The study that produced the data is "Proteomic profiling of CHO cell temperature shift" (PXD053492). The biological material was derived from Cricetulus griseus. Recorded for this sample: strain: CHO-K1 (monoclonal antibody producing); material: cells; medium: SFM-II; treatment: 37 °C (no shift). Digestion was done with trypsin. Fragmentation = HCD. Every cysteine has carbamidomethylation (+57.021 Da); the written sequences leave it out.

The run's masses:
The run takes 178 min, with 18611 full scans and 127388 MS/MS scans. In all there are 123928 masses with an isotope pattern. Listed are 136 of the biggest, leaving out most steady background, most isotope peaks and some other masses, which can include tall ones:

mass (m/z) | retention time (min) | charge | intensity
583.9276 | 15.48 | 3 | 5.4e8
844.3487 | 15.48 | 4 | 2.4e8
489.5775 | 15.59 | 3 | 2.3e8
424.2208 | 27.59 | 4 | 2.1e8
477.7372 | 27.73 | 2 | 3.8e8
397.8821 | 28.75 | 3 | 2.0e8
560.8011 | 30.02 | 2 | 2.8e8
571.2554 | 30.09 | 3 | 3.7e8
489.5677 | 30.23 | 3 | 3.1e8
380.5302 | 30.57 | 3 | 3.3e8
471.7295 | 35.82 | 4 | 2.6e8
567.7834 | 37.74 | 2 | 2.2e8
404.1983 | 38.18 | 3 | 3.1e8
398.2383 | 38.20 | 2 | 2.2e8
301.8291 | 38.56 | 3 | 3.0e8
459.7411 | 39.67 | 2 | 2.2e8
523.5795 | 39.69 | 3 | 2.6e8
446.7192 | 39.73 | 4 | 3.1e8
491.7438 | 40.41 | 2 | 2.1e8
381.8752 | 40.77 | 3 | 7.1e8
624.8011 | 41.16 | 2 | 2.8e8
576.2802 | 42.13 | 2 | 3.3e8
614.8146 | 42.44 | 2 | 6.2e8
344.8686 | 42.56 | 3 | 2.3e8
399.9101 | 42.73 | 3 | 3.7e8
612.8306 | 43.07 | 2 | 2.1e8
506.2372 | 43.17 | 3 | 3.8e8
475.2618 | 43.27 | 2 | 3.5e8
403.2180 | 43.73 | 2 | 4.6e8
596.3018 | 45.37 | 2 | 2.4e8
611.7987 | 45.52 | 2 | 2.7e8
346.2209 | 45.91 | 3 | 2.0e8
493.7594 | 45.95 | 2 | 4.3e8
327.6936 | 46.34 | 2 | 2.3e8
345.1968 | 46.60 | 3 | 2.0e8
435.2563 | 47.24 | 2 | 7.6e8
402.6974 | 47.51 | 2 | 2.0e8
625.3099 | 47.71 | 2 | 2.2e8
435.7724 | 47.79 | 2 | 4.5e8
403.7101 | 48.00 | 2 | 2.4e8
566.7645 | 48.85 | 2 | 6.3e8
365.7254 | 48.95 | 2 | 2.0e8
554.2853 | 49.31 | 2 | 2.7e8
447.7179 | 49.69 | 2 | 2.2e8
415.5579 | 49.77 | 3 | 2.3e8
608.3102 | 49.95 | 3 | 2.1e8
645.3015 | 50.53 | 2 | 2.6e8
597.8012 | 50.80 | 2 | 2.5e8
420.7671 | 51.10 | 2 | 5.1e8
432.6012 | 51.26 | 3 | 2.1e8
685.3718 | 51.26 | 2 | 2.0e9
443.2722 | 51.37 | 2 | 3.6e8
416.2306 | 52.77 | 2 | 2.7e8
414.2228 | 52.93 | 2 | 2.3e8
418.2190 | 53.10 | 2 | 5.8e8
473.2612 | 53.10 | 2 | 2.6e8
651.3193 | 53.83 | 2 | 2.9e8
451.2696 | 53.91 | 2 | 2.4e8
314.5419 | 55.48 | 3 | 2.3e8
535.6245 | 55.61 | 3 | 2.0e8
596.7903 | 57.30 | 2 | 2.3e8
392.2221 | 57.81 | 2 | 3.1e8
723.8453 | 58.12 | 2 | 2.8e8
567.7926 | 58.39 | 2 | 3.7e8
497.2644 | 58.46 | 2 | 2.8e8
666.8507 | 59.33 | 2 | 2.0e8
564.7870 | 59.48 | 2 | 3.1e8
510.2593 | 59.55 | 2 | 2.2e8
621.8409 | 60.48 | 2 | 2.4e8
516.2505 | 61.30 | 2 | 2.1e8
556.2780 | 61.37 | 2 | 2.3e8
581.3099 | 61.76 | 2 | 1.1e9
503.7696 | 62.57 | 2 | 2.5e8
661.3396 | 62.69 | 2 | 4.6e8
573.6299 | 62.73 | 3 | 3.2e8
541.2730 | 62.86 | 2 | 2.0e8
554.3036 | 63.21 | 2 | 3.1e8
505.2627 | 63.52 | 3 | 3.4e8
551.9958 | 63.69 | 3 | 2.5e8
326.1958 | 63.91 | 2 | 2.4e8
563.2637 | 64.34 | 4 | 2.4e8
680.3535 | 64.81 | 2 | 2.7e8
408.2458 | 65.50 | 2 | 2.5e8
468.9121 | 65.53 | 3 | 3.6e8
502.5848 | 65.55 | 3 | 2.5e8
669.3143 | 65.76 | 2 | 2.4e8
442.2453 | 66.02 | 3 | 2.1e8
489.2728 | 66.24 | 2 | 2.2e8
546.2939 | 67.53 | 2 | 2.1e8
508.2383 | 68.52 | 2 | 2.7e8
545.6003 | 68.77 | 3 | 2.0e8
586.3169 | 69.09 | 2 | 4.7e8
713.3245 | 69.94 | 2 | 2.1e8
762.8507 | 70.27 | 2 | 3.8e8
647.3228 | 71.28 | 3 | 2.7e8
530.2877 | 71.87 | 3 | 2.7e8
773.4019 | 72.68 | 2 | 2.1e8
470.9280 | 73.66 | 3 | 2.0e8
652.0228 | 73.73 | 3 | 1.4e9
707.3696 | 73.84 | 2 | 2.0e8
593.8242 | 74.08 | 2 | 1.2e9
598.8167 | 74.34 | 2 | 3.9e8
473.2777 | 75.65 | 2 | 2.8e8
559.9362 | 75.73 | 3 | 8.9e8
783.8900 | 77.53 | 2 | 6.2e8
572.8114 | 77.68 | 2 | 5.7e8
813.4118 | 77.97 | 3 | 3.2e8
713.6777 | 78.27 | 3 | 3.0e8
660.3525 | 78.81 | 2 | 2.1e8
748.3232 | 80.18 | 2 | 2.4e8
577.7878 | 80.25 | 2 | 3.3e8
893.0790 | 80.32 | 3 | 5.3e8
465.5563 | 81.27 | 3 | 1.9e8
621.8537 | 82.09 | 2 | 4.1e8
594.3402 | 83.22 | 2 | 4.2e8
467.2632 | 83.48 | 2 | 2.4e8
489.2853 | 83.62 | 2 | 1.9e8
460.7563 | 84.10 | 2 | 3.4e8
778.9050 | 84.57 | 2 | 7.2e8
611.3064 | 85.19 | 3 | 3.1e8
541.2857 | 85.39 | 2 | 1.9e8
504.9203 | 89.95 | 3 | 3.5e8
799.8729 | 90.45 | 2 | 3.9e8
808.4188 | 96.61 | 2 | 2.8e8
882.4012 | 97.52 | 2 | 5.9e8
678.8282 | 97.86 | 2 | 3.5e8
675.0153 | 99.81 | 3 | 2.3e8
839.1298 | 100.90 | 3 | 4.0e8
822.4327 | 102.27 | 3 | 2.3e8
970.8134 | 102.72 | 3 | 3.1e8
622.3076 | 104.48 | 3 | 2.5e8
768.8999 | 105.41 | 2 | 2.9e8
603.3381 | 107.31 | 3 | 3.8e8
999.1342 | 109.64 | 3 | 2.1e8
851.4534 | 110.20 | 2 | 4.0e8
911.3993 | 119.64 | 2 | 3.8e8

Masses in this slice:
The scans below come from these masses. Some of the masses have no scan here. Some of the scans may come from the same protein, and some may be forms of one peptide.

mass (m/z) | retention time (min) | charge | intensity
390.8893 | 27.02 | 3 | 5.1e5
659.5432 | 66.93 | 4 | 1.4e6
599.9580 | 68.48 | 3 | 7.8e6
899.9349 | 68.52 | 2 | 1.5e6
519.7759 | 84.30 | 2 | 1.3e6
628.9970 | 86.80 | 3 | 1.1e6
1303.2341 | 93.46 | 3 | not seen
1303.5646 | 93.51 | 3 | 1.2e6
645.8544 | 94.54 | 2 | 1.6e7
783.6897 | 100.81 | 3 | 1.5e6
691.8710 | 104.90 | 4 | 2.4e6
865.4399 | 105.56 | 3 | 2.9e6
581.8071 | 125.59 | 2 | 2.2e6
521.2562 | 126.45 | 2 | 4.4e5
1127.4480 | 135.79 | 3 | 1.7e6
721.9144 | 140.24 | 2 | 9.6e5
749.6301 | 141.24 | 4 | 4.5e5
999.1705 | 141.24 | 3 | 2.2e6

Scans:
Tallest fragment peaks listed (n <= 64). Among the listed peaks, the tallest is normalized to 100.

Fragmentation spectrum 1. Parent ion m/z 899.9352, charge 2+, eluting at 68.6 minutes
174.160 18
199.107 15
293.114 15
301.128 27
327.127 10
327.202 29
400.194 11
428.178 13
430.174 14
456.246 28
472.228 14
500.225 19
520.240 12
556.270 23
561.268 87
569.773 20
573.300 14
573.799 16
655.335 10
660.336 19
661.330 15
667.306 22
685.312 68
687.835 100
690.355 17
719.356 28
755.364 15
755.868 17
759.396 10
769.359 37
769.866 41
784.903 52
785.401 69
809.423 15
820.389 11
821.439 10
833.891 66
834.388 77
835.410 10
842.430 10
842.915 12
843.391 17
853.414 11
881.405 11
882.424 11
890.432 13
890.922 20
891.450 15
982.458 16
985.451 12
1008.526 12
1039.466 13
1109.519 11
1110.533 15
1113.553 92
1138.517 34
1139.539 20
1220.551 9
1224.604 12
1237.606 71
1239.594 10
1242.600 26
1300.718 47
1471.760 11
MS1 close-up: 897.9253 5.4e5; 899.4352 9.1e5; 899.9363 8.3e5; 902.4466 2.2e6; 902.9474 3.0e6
Suggested sequence: GGDPTKEPEQVVHYEI selected as M+1
Est. probability: 99%
Protein: NADH dehydrogenase [ubiquinone] 1 beta subcomplex subunit 8, mitochondrial (Ndufb8, A0A8C2LC04)
Assignments:
  561.268 y4
  660.336 y5
  759.396 y6
  1113.553 y9
  1242.600 y10
  1471.760 y12
  784.903 y13^2
  842.430 y14^2
  327.127 b4
  428.178 b5
  556.270 b6
  685.312 b7
  1039.466 b10
  520.240 b10^2
  1138.517 b11
  569.773 b11^2
  1237.606 b12
  687.835 b13^2
  769.359 b14^2
  833.891 b15^2
  1224.604 y10-18
  667.306 b7-18
  890.432 prec-18^2
  890.922 prec-17^2
  199.107 internal-PT
  293.114 internal-YE
  301.128 internal-HY
  327.202 internal-PTK
  430.174 internal-HYE
  456.246 internal-PTKE
  690.355 internal-PEQVVH
  769.866 b14^2 iso1
  785.401 y13^2 iso1
  834.388 b15^2 iso1

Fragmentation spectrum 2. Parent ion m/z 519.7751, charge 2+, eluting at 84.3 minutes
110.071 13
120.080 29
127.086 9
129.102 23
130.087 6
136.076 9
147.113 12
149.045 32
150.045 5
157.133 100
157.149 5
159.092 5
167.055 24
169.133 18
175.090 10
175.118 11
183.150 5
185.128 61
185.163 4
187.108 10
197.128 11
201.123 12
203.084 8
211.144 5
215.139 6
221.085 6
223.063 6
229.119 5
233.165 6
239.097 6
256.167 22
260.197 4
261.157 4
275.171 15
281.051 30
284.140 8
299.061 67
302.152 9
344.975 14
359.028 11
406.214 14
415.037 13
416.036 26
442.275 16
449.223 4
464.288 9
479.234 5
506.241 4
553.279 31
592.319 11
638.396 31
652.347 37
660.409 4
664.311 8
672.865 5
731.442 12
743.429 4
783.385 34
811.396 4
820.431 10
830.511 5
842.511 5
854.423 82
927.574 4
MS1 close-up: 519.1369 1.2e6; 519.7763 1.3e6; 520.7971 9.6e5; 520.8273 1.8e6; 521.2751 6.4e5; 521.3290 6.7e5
Suggested sequence: ALAMVFMGAK
Est. probability: 99%
Protein: Serpin B6 (LOC100760352, A0A8C2M7B0)
Assignments:
  147.113 y1
  275.171 y3
  406.214 y4
  553.279 y5
  652.347 y6
  783.385 y7
  854.423 y8
  185.128 b2
  256.167 b3
  129.102 y1-18
  130.087 y1-17
  201.123 y2-17
  157.133 a2
  175.090 internal-AM-28
  203.084 internal-AM
  302.152 internal-AMV
  449.223 internal-AMVF
  120.080 immonium F

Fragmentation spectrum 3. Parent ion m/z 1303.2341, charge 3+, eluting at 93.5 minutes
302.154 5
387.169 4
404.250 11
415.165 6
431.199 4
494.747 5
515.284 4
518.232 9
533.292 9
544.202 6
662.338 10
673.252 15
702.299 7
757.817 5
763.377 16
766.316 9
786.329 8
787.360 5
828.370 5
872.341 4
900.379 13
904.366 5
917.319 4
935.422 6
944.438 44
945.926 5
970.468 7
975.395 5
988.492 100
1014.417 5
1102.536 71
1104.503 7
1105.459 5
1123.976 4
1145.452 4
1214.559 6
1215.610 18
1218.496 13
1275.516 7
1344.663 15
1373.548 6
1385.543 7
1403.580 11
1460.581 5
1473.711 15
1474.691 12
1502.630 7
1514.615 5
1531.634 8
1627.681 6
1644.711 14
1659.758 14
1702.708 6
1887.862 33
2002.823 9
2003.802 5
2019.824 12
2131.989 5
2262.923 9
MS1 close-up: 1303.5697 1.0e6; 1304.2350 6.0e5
Suggested sequence: MAVESPSDSAENGQQIMDEPMGEEEINPQTEEGSIK selected as M+1
Est. probability: 99%
Protein: a variant or close relative of non-specific serine/threonine protein kinase (H671_xg19889, A0A061I1H8)
Assignments:
  404.250 y4
  533.292 y5
  662.338 y6
  763.377 y7
  988.492 y9
  494.747 y9^2
  1102.536 y10
  1215.610 y11
  1344.663 y12
  1473.711 y13
  1659.758 y15
  1887.862 y17
  944.438 y17^2
  302.154 b3
  431.199 b4
  518.232 b5
  904.366 b9
  975.395 b10
  1218.496 b12
  1275.516 b13
  1403.580 b14
  1531.634 b15
  1644.711 b16
  2019.824 b19
  515.284 y5-18
  970.468 y9-18
  935.422 y17-18^2
  1385.543 b14-18
  1514.615 b15-17
  1627.681 b16-17
  2002.823 b19-17
  415.165 internal-EPMG
  544.202 internal-PMGEE
  673.252 internal-PMGEEE

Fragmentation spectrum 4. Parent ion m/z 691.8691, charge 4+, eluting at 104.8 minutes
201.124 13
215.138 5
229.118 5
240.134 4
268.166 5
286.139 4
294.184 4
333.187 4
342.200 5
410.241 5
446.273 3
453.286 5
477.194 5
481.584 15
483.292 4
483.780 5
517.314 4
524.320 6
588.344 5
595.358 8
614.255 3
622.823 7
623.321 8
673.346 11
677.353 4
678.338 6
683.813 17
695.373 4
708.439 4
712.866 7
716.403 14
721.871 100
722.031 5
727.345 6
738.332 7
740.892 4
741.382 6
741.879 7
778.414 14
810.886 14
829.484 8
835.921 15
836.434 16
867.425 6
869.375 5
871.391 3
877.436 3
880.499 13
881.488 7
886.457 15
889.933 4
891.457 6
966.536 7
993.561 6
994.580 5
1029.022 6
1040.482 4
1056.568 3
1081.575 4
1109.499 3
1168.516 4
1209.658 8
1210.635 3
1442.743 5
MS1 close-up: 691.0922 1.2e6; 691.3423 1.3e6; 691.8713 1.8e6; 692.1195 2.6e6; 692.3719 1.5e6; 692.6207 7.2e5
Suggested sequence: GKPAVAALGDLTDLPTYDHIQAALASR
Est. probability: 99%
Protein: Mitochondrial-processing peptidase subunit alpha (Pmpca, A0A8C2QE55)
Assignments:
  333.187 y3
  446.273 y4
  517.314 y5
  588.344 y6
  716.403 y7
  829.484 y8
  966.536 y9
  483.780 y9^2
  1081.575 y10
  622.823 y11^2
  673.346 y12^2
  1442.743 y13
  721.871 y13^2
  481.584 y13^3
  778.414 y14^2
  835.921 y15^2
  886.457 y16^2
  1029.022 y19^2
  453.286 b5
  524.320 b6
  595.358 b7
  708.439 b8
  880.499 b10
  993.561 b11
  1209.658 b13
  712.866 y13-18^2
  877.436 y16-18^2
  891.457 b18-17^2
  201.124 internal-DL-28
  215.138 internal-LT
  229.118 internal-DL
  268.166 internal-PAV
  286.139 internal-LGD
  410.241 internal-PAVAA
  477.194 internal-PTYD
  614.255 internal-PTYDH
  727.345 internal-PTYDHI
  623.321 y11^2 iso1

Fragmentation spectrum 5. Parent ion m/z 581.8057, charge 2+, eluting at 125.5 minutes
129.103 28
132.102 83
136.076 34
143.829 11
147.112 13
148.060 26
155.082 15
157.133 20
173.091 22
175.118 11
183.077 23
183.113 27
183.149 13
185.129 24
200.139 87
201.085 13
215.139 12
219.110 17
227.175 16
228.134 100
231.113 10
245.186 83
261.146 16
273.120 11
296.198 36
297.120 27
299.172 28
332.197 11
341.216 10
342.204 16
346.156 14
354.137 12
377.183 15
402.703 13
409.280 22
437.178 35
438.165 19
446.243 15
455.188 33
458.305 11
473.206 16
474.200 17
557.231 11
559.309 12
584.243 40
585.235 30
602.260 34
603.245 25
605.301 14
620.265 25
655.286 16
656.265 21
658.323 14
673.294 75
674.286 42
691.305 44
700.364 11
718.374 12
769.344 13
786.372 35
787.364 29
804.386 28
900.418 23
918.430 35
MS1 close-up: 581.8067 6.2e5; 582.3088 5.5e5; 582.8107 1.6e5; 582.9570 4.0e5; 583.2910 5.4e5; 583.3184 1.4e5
Suggested sequence: EANGTFALNLL
Est. probability: 99%
Protein: Serpin B6 (LOC100760352, A0A8C2M7B0)
Assignments:
  132.102 y1
  245.186 y2
  201.085 b2
  620.265 b6
  691.305 b7
  804.386 b8
  918.430 b9
  227.175 y2-18
  341.216 y3-18
  342.204 y3-17
  183.077 b2-18
  297.120 b3-18
  354.137 b4-18
  455.188 b5-18
  602.260 b6-18
  603.245 b6-17
  673.294 b7-18
  786.372 b8-18
  787.364 b8-17
  900.418 b9-18
  173.091 a2
  157.133 internal-AL-28
  185.129 internal-AL
  200.139 internal-LN-28
  219.110 internal-FA
  228.134 internal-LN
  273.120 internal-NGT
  299.172 internal-ALN
  332.197 internal-FAL
  377.183 internal-GTFA

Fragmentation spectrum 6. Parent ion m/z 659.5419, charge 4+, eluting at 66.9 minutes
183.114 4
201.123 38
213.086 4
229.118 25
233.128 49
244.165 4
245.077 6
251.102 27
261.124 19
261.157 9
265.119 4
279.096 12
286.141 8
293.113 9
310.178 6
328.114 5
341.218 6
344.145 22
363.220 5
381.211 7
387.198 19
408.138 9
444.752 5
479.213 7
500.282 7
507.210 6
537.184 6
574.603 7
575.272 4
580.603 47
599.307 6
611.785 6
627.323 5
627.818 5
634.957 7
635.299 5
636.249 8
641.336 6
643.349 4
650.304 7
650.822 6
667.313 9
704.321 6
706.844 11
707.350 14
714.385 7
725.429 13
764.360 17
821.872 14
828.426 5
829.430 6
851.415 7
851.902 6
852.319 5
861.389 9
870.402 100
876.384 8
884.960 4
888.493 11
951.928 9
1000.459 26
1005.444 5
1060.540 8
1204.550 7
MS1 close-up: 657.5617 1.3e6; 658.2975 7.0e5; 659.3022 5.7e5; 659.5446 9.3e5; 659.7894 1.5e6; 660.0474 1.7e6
Suggested sequence: VEDYEPYPDDGTGHGDYPKLPDR
Est. probability: 99%
Protein: NADH dehydrogenase [ubiquinone] 1 beta subcomplex subunit 8, mitochondrial (Ndufb8, A0A8C2LC04)
Assignments:
  387.198 y3
  500.282 y4
  725.429 y6
  363.220 y6^2
  888.493 y7
  444.752 y7^2
  1060.540 y9
  599.307 y10^2
  627.818 y11^2
  706.844 y13^2
  764.360 y14^2
  821.872 y15^2
  870.402 y16^2
  580.603 y16^3
  951.928 y17^2
  634.957 y17^3
  1000.459 y18^2
  667.313 y18^3
  229.118 b2
  344.145 b3
  507.210 b4
  636.249 b5
  861.389 y16-18^2
  201.123 a2
  479.213 a4
  213.086 internal-PD
  233.128 internal-PY-28
  245.077 internal-ED
  251.102 internal-DY-28
  261.124 internal-PY
  265.119 internal-YE-28
  279.096 internal-DY
  293.113 internal-YE
  328.114 internal-PDD
  408.138 internal-EDY
  537.184 internal-EDYE
  707.350 y13^2 iso1

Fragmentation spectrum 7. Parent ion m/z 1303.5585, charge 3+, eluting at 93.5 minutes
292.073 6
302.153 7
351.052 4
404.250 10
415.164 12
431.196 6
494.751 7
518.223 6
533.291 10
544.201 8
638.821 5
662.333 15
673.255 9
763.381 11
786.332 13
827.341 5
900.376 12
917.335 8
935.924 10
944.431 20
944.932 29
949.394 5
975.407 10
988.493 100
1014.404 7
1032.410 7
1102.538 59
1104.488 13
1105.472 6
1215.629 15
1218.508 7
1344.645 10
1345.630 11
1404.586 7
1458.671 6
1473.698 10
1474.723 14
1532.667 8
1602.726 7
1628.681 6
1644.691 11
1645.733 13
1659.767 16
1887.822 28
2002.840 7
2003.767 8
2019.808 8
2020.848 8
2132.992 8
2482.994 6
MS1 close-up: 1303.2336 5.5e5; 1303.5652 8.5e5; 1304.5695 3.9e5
Suggested sequence: MAVESPSDSAEN[Deamidated]GQQIMDEPMGEEEINPQTEEGSIK selected as M+1
Est. probability: 60%
Close rivals: MAVESPSDSAENGQQIMDEPMGEEEINPQTEEGSIK selected as M+2, 20%; MAVESPSDSAENGQ[Deamidated]QIMDEPMGEEEINPQTEEGSIK selected as M+1, 5%; MAVESPSDSAENGQQ[Deamidated]IMDEPMGEEEINPQTEEGSIK selected as M+1, 5%
Either deamidation, or the instrument picked a heavier isotope.
Protein: a variant or close relative of non-specific serine/threonine protein kinase (H671_xg19889, A0A061I1H8)
Assignments (first sequence):
  404.250 y4
  533.291 y5
  662.333 y6
  763.381 y7
  988.493 y9
  494.751 y9^2
  1102.538 y10
  1215.629 y11
  1344.645 y12
  1473.698 y13
  1602.726 y14
  1659.767 y15
  944.431 y17^2
  302.153 b3
  431.196 b4
  518.223 b5
  975.407 b10
  935.924 y17-17^2
  1628.681 b16-17
  2003.767 b19-17
  415.164 internal-EPMG
  944.932 y17^2 iso1

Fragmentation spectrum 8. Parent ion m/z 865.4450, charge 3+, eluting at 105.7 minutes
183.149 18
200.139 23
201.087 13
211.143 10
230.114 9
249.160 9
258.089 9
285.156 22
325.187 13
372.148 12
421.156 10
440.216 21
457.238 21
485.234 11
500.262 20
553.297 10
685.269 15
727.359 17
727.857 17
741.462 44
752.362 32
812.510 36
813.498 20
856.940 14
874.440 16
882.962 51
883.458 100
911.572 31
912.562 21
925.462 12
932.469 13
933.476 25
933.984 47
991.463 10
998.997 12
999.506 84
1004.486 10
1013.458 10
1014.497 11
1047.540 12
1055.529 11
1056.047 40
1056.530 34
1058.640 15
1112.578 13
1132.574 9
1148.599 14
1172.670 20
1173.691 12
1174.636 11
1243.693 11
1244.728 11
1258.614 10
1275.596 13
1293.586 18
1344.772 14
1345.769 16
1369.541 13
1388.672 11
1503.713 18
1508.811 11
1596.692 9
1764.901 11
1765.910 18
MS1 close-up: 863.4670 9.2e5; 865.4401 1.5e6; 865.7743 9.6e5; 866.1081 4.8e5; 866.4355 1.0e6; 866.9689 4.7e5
Suggested sequence: AENGLLMTPCYTANFVAPEVLKR
Est. probability: 90%
Protein: non-specific serine/threonine protein kinase (H671_xg19889, A0A061I1H8)
Assignments:
  741.462 y6
  812.510 y7
  911.572 y8
  1058.640 y9
  1172.670 y10
  1243.693 y11
  1344.772 y12
  1764.901 y15
  882.962 y15^2
  933.476 y16^2
  998.997 y17^2
  1055.529 y18^2
  201.087 b2
  372.148 b4
  485.234 b5
  200.139 y3-17^2
  874.440 y15-17^2
  457.238 a5
  285.156 internal-NGL
  421.156 internal-PCY
  883.458 y15^2 iso1
  933.984 y16^2 iso1
  1345.769 y12 iso1
  1765.910 y15 iso1

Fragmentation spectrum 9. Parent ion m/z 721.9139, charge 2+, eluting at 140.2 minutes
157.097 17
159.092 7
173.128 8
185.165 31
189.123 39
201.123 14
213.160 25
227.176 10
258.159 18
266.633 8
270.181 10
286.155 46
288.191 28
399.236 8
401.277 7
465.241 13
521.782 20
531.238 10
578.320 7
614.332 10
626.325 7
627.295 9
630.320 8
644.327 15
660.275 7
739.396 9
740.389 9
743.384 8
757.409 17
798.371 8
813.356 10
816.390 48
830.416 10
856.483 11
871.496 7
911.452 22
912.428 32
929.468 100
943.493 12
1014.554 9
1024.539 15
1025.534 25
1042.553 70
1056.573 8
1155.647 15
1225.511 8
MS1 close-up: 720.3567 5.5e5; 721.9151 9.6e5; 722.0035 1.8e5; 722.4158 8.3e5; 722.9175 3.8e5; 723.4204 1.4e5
Suggested sequence: VWINTSDIILVGL
Est. probability: 99%
Protein: non-specific serine/threonine protein kinase (H671_xg19889, A0A061I1H8)
Assignments:
  189.123 y2
  288.191 y3
  401.277 y4
  286.155 b2
  399.236 b3
  614.332 b5
  816.390 b7
  929.468 b8
  1042.553 b9
  1155.647 b10
  270.181 y3-18
  798.371 b7-18
  911.452 b8-18
  912.428 b8-17
  1024.539 b9-18
  1025.534 b9-17
  258.159 a2
  1014.554 a9
  157.097 internal-VG
  185.165 internal-LV-28
  213.160 internal-LV
  227.176 internal-II
  159.092 immonium W

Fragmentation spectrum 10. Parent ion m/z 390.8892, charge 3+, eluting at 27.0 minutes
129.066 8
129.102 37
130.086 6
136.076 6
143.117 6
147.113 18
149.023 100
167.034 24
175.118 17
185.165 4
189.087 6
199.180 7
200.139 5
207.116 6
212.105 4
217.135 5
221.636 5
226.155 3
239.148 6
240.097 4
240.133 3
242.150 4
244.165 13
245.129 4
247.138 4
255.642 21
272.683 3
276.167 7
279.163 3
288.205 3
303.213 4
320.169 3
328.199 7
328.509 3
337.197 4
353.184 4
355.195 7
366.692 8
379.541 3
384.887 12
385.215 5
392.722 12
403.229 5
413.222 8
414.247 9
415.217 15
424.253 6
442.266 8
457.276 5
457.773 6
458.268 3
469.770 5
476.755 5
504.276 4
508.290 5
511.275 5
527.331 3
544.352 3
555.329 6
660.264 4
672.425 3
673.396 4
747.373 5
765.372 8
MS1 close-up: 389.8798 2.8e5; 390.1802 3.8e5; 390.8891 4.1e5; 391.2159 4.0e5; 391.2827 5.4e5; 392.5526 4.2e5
Suggested sequence: QQLQEQLKR
Est. probability: 95%
Close rivals: EQLQQQLKR, 5%
More than one peptide fits the precursor and some of the fragments.
Protein: E3 ubiquitin-protein ligase LRSAM1 (Lrsam1, A0A9J7G864)
Assignments (first sequence):
  175.118 y1
  303.213 y2
  544.352 y4
  272.683 y4^2
  673.396 y5
  337.197 y5^2
  457.773 y7^2
  200.139 y3-17^2
  527.331 y4-17
  328.199 y5-18^2
  392.722 y6-17^2
  240.097 b2-17
  353.184 b3-17
  384.887 prec-18^3
  385.215 prec-17^3

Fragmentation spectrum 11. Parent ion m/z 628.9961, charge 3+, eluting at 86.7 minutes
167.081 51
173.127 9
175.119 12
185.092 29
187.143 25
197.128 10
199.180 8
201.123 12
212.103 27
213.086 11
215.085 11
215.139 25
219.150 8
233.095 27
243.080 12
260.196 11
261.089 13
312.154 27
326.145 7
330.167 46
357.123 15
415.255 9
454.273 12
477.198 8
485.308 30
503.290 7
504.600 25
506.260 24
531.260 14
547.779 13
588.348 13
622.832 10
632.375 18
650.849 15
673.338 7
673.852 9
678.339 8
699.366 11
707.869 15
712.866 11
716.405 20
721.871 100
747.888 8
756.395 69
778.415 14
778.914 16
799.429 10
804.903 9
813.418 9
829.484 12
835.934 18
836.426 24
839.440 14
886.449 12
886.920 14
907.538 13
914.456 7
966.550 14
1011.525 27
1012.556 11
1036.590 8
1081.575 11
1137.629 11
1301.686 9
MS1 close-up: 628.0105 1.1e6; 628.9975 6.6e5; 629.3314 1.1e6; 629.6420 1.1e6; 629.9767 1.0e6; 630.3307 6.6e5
Relative to scan 4, the neutral mass is about 879.48 Da lighter. Recurring here: scan 4's y9, y10, y11^2, y12^2, y13^2, y14^2, y15^2 and y16^2.
Suggested sequence: LTDLPTYDHIQAALASR
Est. probability: 99%
Protein: Mitochondrial-processing peptidase subunit alpha (Pmpca, A0A8C2QE55)
Assignments:
  175.119 y1
  588.348 y6
  716.405 y7
  829.484 y8
  415.255 y8^2
  966.550 y9
  1081.575 y10
  622.832 y11^2
  673.338 y12^2
  721.871 y13^2
  778.415 y14^2
  835.934 y15^2
  886.449 y16^2
  215.139 b2
  330.167 b3
  712.866 y13-18^2
  197.128 b2-18
  312.154 b3-18
  187.143 a2
  477.198 internal-PTYD
  778.914 y14^2 iso1

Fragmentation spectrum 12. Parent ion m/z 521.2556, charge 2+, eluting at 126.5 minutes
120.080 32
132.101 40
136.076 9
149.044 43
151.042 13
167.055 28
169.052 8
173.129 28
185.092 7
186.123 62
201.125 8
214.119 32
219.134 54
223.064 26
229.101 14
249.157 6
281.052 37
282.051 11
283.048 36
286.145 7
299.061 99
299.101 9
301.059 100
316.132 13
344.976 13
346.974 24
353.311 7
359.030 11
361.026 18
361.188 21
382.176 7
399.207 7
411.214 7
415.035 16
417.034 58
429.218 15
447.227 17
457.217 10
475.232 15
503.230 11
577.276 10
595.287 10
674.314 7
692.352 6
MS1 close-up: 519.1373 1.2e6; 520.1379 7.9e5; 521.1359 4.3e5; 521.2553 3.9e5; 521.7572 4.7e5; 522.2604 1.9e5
Suggested sequence: NVFFSPMSI
Est. probability: 99%
Protein: Serpin B6 (LOC100760352, A0A8C2M7B0)
Assignments:
  132.101 y1
  219.134 y2
  447.227 y4
  214.119 b2
  361.188 b3
  595.287 b5
  201.125 y2-18
  429.218 y4-18
  577.276 b5-18
  186.123 a2
  316.132 internal-SPM
  382.176 internal-FFS
  120.080 immonium F

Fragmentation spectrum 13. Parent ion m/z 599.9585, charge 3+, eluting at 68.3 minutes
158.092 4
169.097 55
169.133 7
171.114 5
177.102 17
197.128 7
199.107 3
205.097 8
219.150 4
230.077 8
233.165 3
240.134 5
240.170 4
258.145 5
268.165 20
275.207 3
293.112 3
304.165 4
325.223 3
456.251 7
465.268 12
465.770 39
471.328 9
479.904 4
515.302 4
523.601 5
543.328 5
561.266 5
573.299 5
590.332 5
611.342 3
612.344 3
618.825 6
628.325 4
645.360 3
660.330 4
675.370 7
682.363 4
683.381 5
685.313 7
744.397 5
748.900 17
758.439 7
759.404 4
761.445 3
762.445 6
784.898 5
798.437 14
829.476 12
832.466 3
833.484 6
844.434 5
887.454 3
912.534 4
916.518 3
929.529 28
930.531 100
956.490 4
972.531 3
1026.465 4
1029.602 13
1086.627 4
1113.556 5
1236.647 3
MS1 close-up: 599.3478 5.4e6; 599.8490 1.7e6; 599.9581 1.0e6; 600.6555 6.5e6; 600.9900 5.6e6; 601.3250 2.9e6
Suggested sequence: GGDPTKEPEQVVHYEI
Est. probability: 90%
Protein: NADH dehydrogenase [ubiquinone] 1 beta subcomplex subunit 8, mitochondrial (Ndufb8, A0A8C2LC04)
Assignments:
  561.266 y4
  660.330 y5
  759.404 y6
  887.454 y7
  1113.556 y9
  784.898 y13^2
  523.601 y13^3
  230.077 b3
  685.313 b7
Another precursor seems to contribute: GFVFITYKEEDPVKK/3 at m/z 600.66, with b2 205.097, y2 275.207, b3 304.165, y4 471.328, y7 844.434, y8 972.531, y10 1236.647

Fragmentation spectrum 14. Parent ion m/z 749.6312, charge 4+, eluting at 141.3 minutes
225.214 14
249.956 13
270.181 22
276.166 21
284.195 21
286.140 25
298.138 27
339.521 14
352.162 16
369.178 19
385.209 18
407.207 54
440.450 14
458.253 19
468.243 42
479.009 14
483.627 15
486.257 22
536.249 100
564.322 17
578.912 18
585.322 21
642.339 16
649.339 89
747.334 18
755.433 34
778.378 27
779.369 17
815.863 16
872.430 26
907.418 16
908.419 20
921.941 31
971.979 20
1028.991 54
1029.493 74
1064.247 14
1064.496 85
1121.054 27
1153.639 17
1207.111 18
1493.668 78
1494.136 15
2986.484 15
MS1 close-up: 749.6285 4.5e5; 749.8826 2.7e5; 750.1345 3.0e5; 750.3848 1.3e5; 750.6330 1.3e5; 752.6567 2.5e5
Suggested sequence: GLDTVVGLLADVVLHPCLTDEEIEMTR
Est. probability: 99%
Protein: Mitochondrial-processing peptidase subunit alpha (Pmpca, A0A8C2QE55)
Assignments:
  276.166 y2
  407.207 y3
  536.249 y4
  649.339 y5
  778.378 y6
  907.418 y7
  1493.668 y12
  747.334 y12^2
  815.863 y13^2
  921.941 y15^2
  1028.991 y17^2
  1064.496 y18^2
  1121.054 y19^2
  286.140 b3
  486.257 b5
  585.322 b6
  642.339 b7
  755.433 b8
  1153.639 b12
  369.178 b4-18
  468.243 b5-18
  270.181 internal-VGL
  284.195 internal-GLL
  385.209 internal-ADVV
  1029.493 y17^2 iso1

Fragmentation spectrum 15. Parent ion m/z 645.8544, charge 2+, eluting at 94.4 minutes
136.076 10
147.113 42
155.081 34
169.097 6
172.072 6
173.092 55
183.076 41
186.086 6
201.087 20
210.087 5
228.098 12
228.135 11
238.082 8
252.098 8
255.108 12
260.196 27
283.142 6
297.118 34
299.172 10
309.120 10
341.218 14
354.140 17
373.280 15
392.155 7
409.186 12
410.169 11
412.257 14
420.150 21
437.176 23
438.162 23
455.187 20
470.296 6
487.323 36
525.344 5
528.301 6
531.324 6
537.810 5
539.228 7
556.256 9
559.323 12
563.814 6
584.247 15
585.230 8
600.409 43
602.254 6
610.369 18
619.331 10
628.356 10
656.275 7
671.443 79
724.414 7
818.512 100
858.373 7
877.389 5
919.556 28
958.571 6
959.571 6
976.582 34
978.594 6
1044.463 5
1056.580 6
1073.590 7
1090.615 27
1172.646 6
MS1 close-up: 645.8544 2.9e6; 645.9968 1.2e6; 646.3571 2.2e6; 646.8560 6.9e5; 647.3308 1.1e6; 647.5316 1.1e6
Compared with scan 5, this peptide measures about 128.10 Da heavier. The peaks in common include scan 5's b2. Shifted by that mass: that scan's y1 to 260.196 (y2 here), y2 to 373.280 (y3 here).
Suggested sequence: EANGTFALNLLK
Est. probability: 99%
Protein: Serpin B6 (LOC100760352, A0A8C2M7B0)
Assignments:
  147.113 y1
  260.196 y2
  373.280 y3
  487.323 y4
  600.409 y5
  671.443 y6
  818.512 y7
  919.556 y8
  976.582 y9
  1090.615 y10
  201.087 b2
  470.296 y4-17
  958.571 y9-18
  1073.590 y10-17
  183.076 b2-18
  297.118 b3-18
  354.140 b4-18
  455.187 b5-18
  602.254 b6-18
  173.092 a2
  172.072 internal-NG
  186.086 internal-AN
  228.135 internal-LN
  299.172 internal-ALN
  341.218 internal-LNL
  412.257 internal-ALNL
  959.571 y9-18 iso1

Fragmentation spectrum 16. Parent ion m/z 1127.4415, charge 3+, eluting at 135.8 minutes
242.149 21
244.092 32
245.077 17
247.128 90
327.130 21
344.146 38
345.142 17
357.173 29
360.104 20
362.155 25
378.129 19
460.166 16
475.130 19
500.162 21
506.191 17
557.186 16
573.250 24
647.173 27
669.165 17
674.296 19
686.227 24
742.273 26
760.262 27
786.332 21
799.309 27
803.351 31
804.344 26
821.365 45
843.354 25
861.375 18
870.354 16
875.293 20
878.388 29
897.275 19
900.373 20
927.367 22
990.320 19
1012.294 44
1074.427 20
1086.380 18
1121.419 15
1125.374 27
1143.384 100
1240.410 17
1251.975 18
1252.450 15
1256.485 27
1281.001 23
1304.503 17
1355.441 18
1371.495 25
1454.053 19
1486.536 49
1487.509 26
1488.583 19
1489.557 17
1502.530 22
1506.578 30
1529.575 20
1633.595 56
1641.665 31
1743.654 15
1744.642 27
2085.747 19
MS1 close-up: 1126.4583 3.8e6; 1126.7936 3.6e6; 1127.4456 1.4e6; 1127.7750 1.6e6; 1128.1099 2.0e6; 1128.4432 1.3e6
Suggested sequence: INETDTFGPGDDDEIQFDDIGDDDEDIDDI and a sodium ion in place of a proton (+21.982 Da), position not fixed by the fragments
Est. probability: 40%
Protein: non-specific serine/threonine protein kinase (H671_xg19889, A0A061I1H8), if the peptide is right
Assignments:
  247.128 y2
  362.155 y3
  1086.380 y9
  1143.384 y10
  1256.485 y11
  1371.495 y12
  1486.536 y13
  1633.595 y14
  357.173 b3
  573.250 b5
  674.296 b6
  821.365 b7
  878.388 b8
  1506.578 b14
  344.146 y3-18
  1125.374 y10-18
  1743.654 y15-18
  1744.642 y15-17
  803.351 b7-18
  804.344 b7-17
  1488.583 b14-18
  1489.557 b14-17
  242.149 internal-IQ
  244.092 internal-NE
  245.077 internal-DE
  327.130 internal-GPGD
  345.142 internal-NET
  360.104 internal-DDE
  378.129 internal-FDD
  460.166 internal-NETD
  475.130 internal-DDDE
  500.162 internal-PGDDD

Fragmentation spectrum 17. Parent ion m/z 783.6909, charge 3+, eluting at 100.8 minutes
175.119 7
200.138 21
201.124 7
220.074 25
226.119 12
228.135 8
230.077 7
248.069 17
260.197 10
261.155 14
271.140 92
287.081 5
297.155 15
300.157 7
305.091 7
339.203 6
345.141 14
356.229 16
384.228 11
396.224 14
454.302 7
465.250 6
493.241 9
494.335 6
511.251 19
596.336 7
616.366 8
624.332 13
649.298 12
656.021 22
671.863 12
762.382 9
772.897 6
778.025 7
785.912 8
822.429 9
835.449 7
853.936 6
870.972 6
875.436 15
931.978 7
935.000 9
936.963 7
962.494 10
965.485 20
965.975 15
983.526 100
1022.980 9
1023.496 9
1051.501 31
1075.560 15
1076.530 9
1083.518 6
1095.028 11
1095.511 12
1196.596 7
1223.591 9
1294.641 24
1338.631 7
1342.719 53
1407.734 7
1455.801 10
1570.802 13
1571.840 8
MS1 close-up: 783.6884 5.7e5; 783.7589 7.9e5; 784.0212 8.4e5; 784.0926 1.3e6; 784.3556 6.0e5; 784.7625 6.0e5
Suggested sequence: CSGN[Deamidated]GGGDVHLGFQSLLCEVNK
Est. probability: 95%
Protein: Serpin B6 (LOC100760352, A0A8C2M7B0)
Assignments:
  261.155 y2
  649.298 y5
  762.382 y6
  962.494 y8
  1294.641 y11
  1407.734 y12
  772.897 y13^2
  822.429 y14^2
  936.963 y17^2
  965.485 y18^2
  1022.980 y19^2
  1051.501 y20^2
  1095.028 y21^2
  248.069 b2
  305.091 b3
  287.081 b3-18
  220.074 a2
  778.025 prec-17^3
  230.077 internal-GN[Deamidated]G

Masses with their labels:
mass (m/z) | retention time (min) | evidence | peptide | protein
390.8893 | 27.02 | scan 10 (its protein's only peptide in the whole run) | QQLQEQLKR | Lrsam1 (rests on one peptide)
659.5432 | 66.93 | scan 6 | VEDYEPYPDDGTGHGDYPKLPDR | Ndufb8
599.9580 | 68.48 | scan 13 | GGDPTKEPEQVVHYEI | Ndufb8
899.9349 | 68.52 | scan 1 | GGDPTKEPEQVVHYEI selected as M+1 | Ndufb8
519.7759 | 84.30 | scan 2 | ALAMVFMGAK | Serpin B6 (A0A8C2M7B0)
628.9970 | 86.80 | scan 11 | LTDLPTYDHIQAALASR | Pmpca
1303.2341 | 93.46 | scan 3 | MAVESPSDSAENGQQIMDEPMGEEEINPQTEEGSIK selected as M+1 | a variant or close relative of non-specific serine/threonine protein kinase (A0A061I1H8)
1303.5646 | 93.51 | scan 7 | MAVESPSDSAEN[Deamidated]GQQIMDEPMGEEEINPQTEEGSIK selected as M+1 (uncertain) | a variant or close relative of non-specific serine/threonine protein kinase (A0A061I1H8)
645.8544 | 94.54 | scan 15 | EANGTFALNLLK | Serpin B6 (A0A8C2M7B0)
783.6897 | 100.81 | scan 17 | CSGN[Deamidated]GGGDVHLGFQSLLCEVNK | Serpin B6 (A0A8C2M7B0)
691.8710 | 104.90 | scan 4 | GKPAVAALGDLTDLPTYDHIQAALASR | Pmpca
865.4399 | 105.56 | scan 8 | AENGLLMTPCYTANFVAPEVLKR | non-specific serine/threonine protein kinase (A0A061I1H8)
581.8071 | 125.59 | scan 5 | EANGTFALNLL | Serpin B6 (A0A8C2M7B0)
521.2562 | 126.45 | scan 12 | NVFFSPMSI | Serpin B6 (A0A8C2M7B0)
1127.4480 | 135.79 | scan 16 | INETDTFGPGDDDEIQFDDIGDDDEDIDDI plus a sodium ion in place of a proton (+21.982 Da), site not determined (only a guess) | non-specific serine/threonine protein kinase (A0A061I1H8), if the peptide is right
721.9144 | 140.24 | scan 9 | VWINTSDIILVGL | non-specific serine/threonine protein kinase (A0A061I1H8)
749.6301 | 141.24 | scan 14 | GLDTVVGLLADVVLHPCLTDEEIEMTR | Pmpca
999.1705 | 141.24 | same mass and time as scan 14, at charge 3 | GLDTVVGLLADVVLHPCLTDEEIEMTR | Pmpca

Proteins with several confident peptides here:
- Scans 1, 6 and 13: 2 peptides of NADH dehydrogenase [ubiquinone] 1 beta subcomplex subunit 8, mitochondrial (Ndufb8, A0A8C2LC04). These scans cover residues 59-81 and 171-186 of its 186 residues.
- Scans 2, 5, 12, 15 and 17: 5 peptides of Serpin B6 (LOC100760352, A0A8C2M7B0). These scans cover residues 27-38, 47-55, 58-67 and 83-104 of its 399 residues.
- Scans 3, 7, 8 and 9: 3 peptides of non-specific serine/threonine protein kinase (H671_xg19889, A0A061I1H8) or of its close relatives. Scan 16 may belong here too.
- Scans 4, 11 and 14: 3 peptides of Mitochondrial-processing peptidase subunit alpha (Pmpca, A0A8C2QE55). These scans cover residues 158-184 and 486-512 of its 524 residues.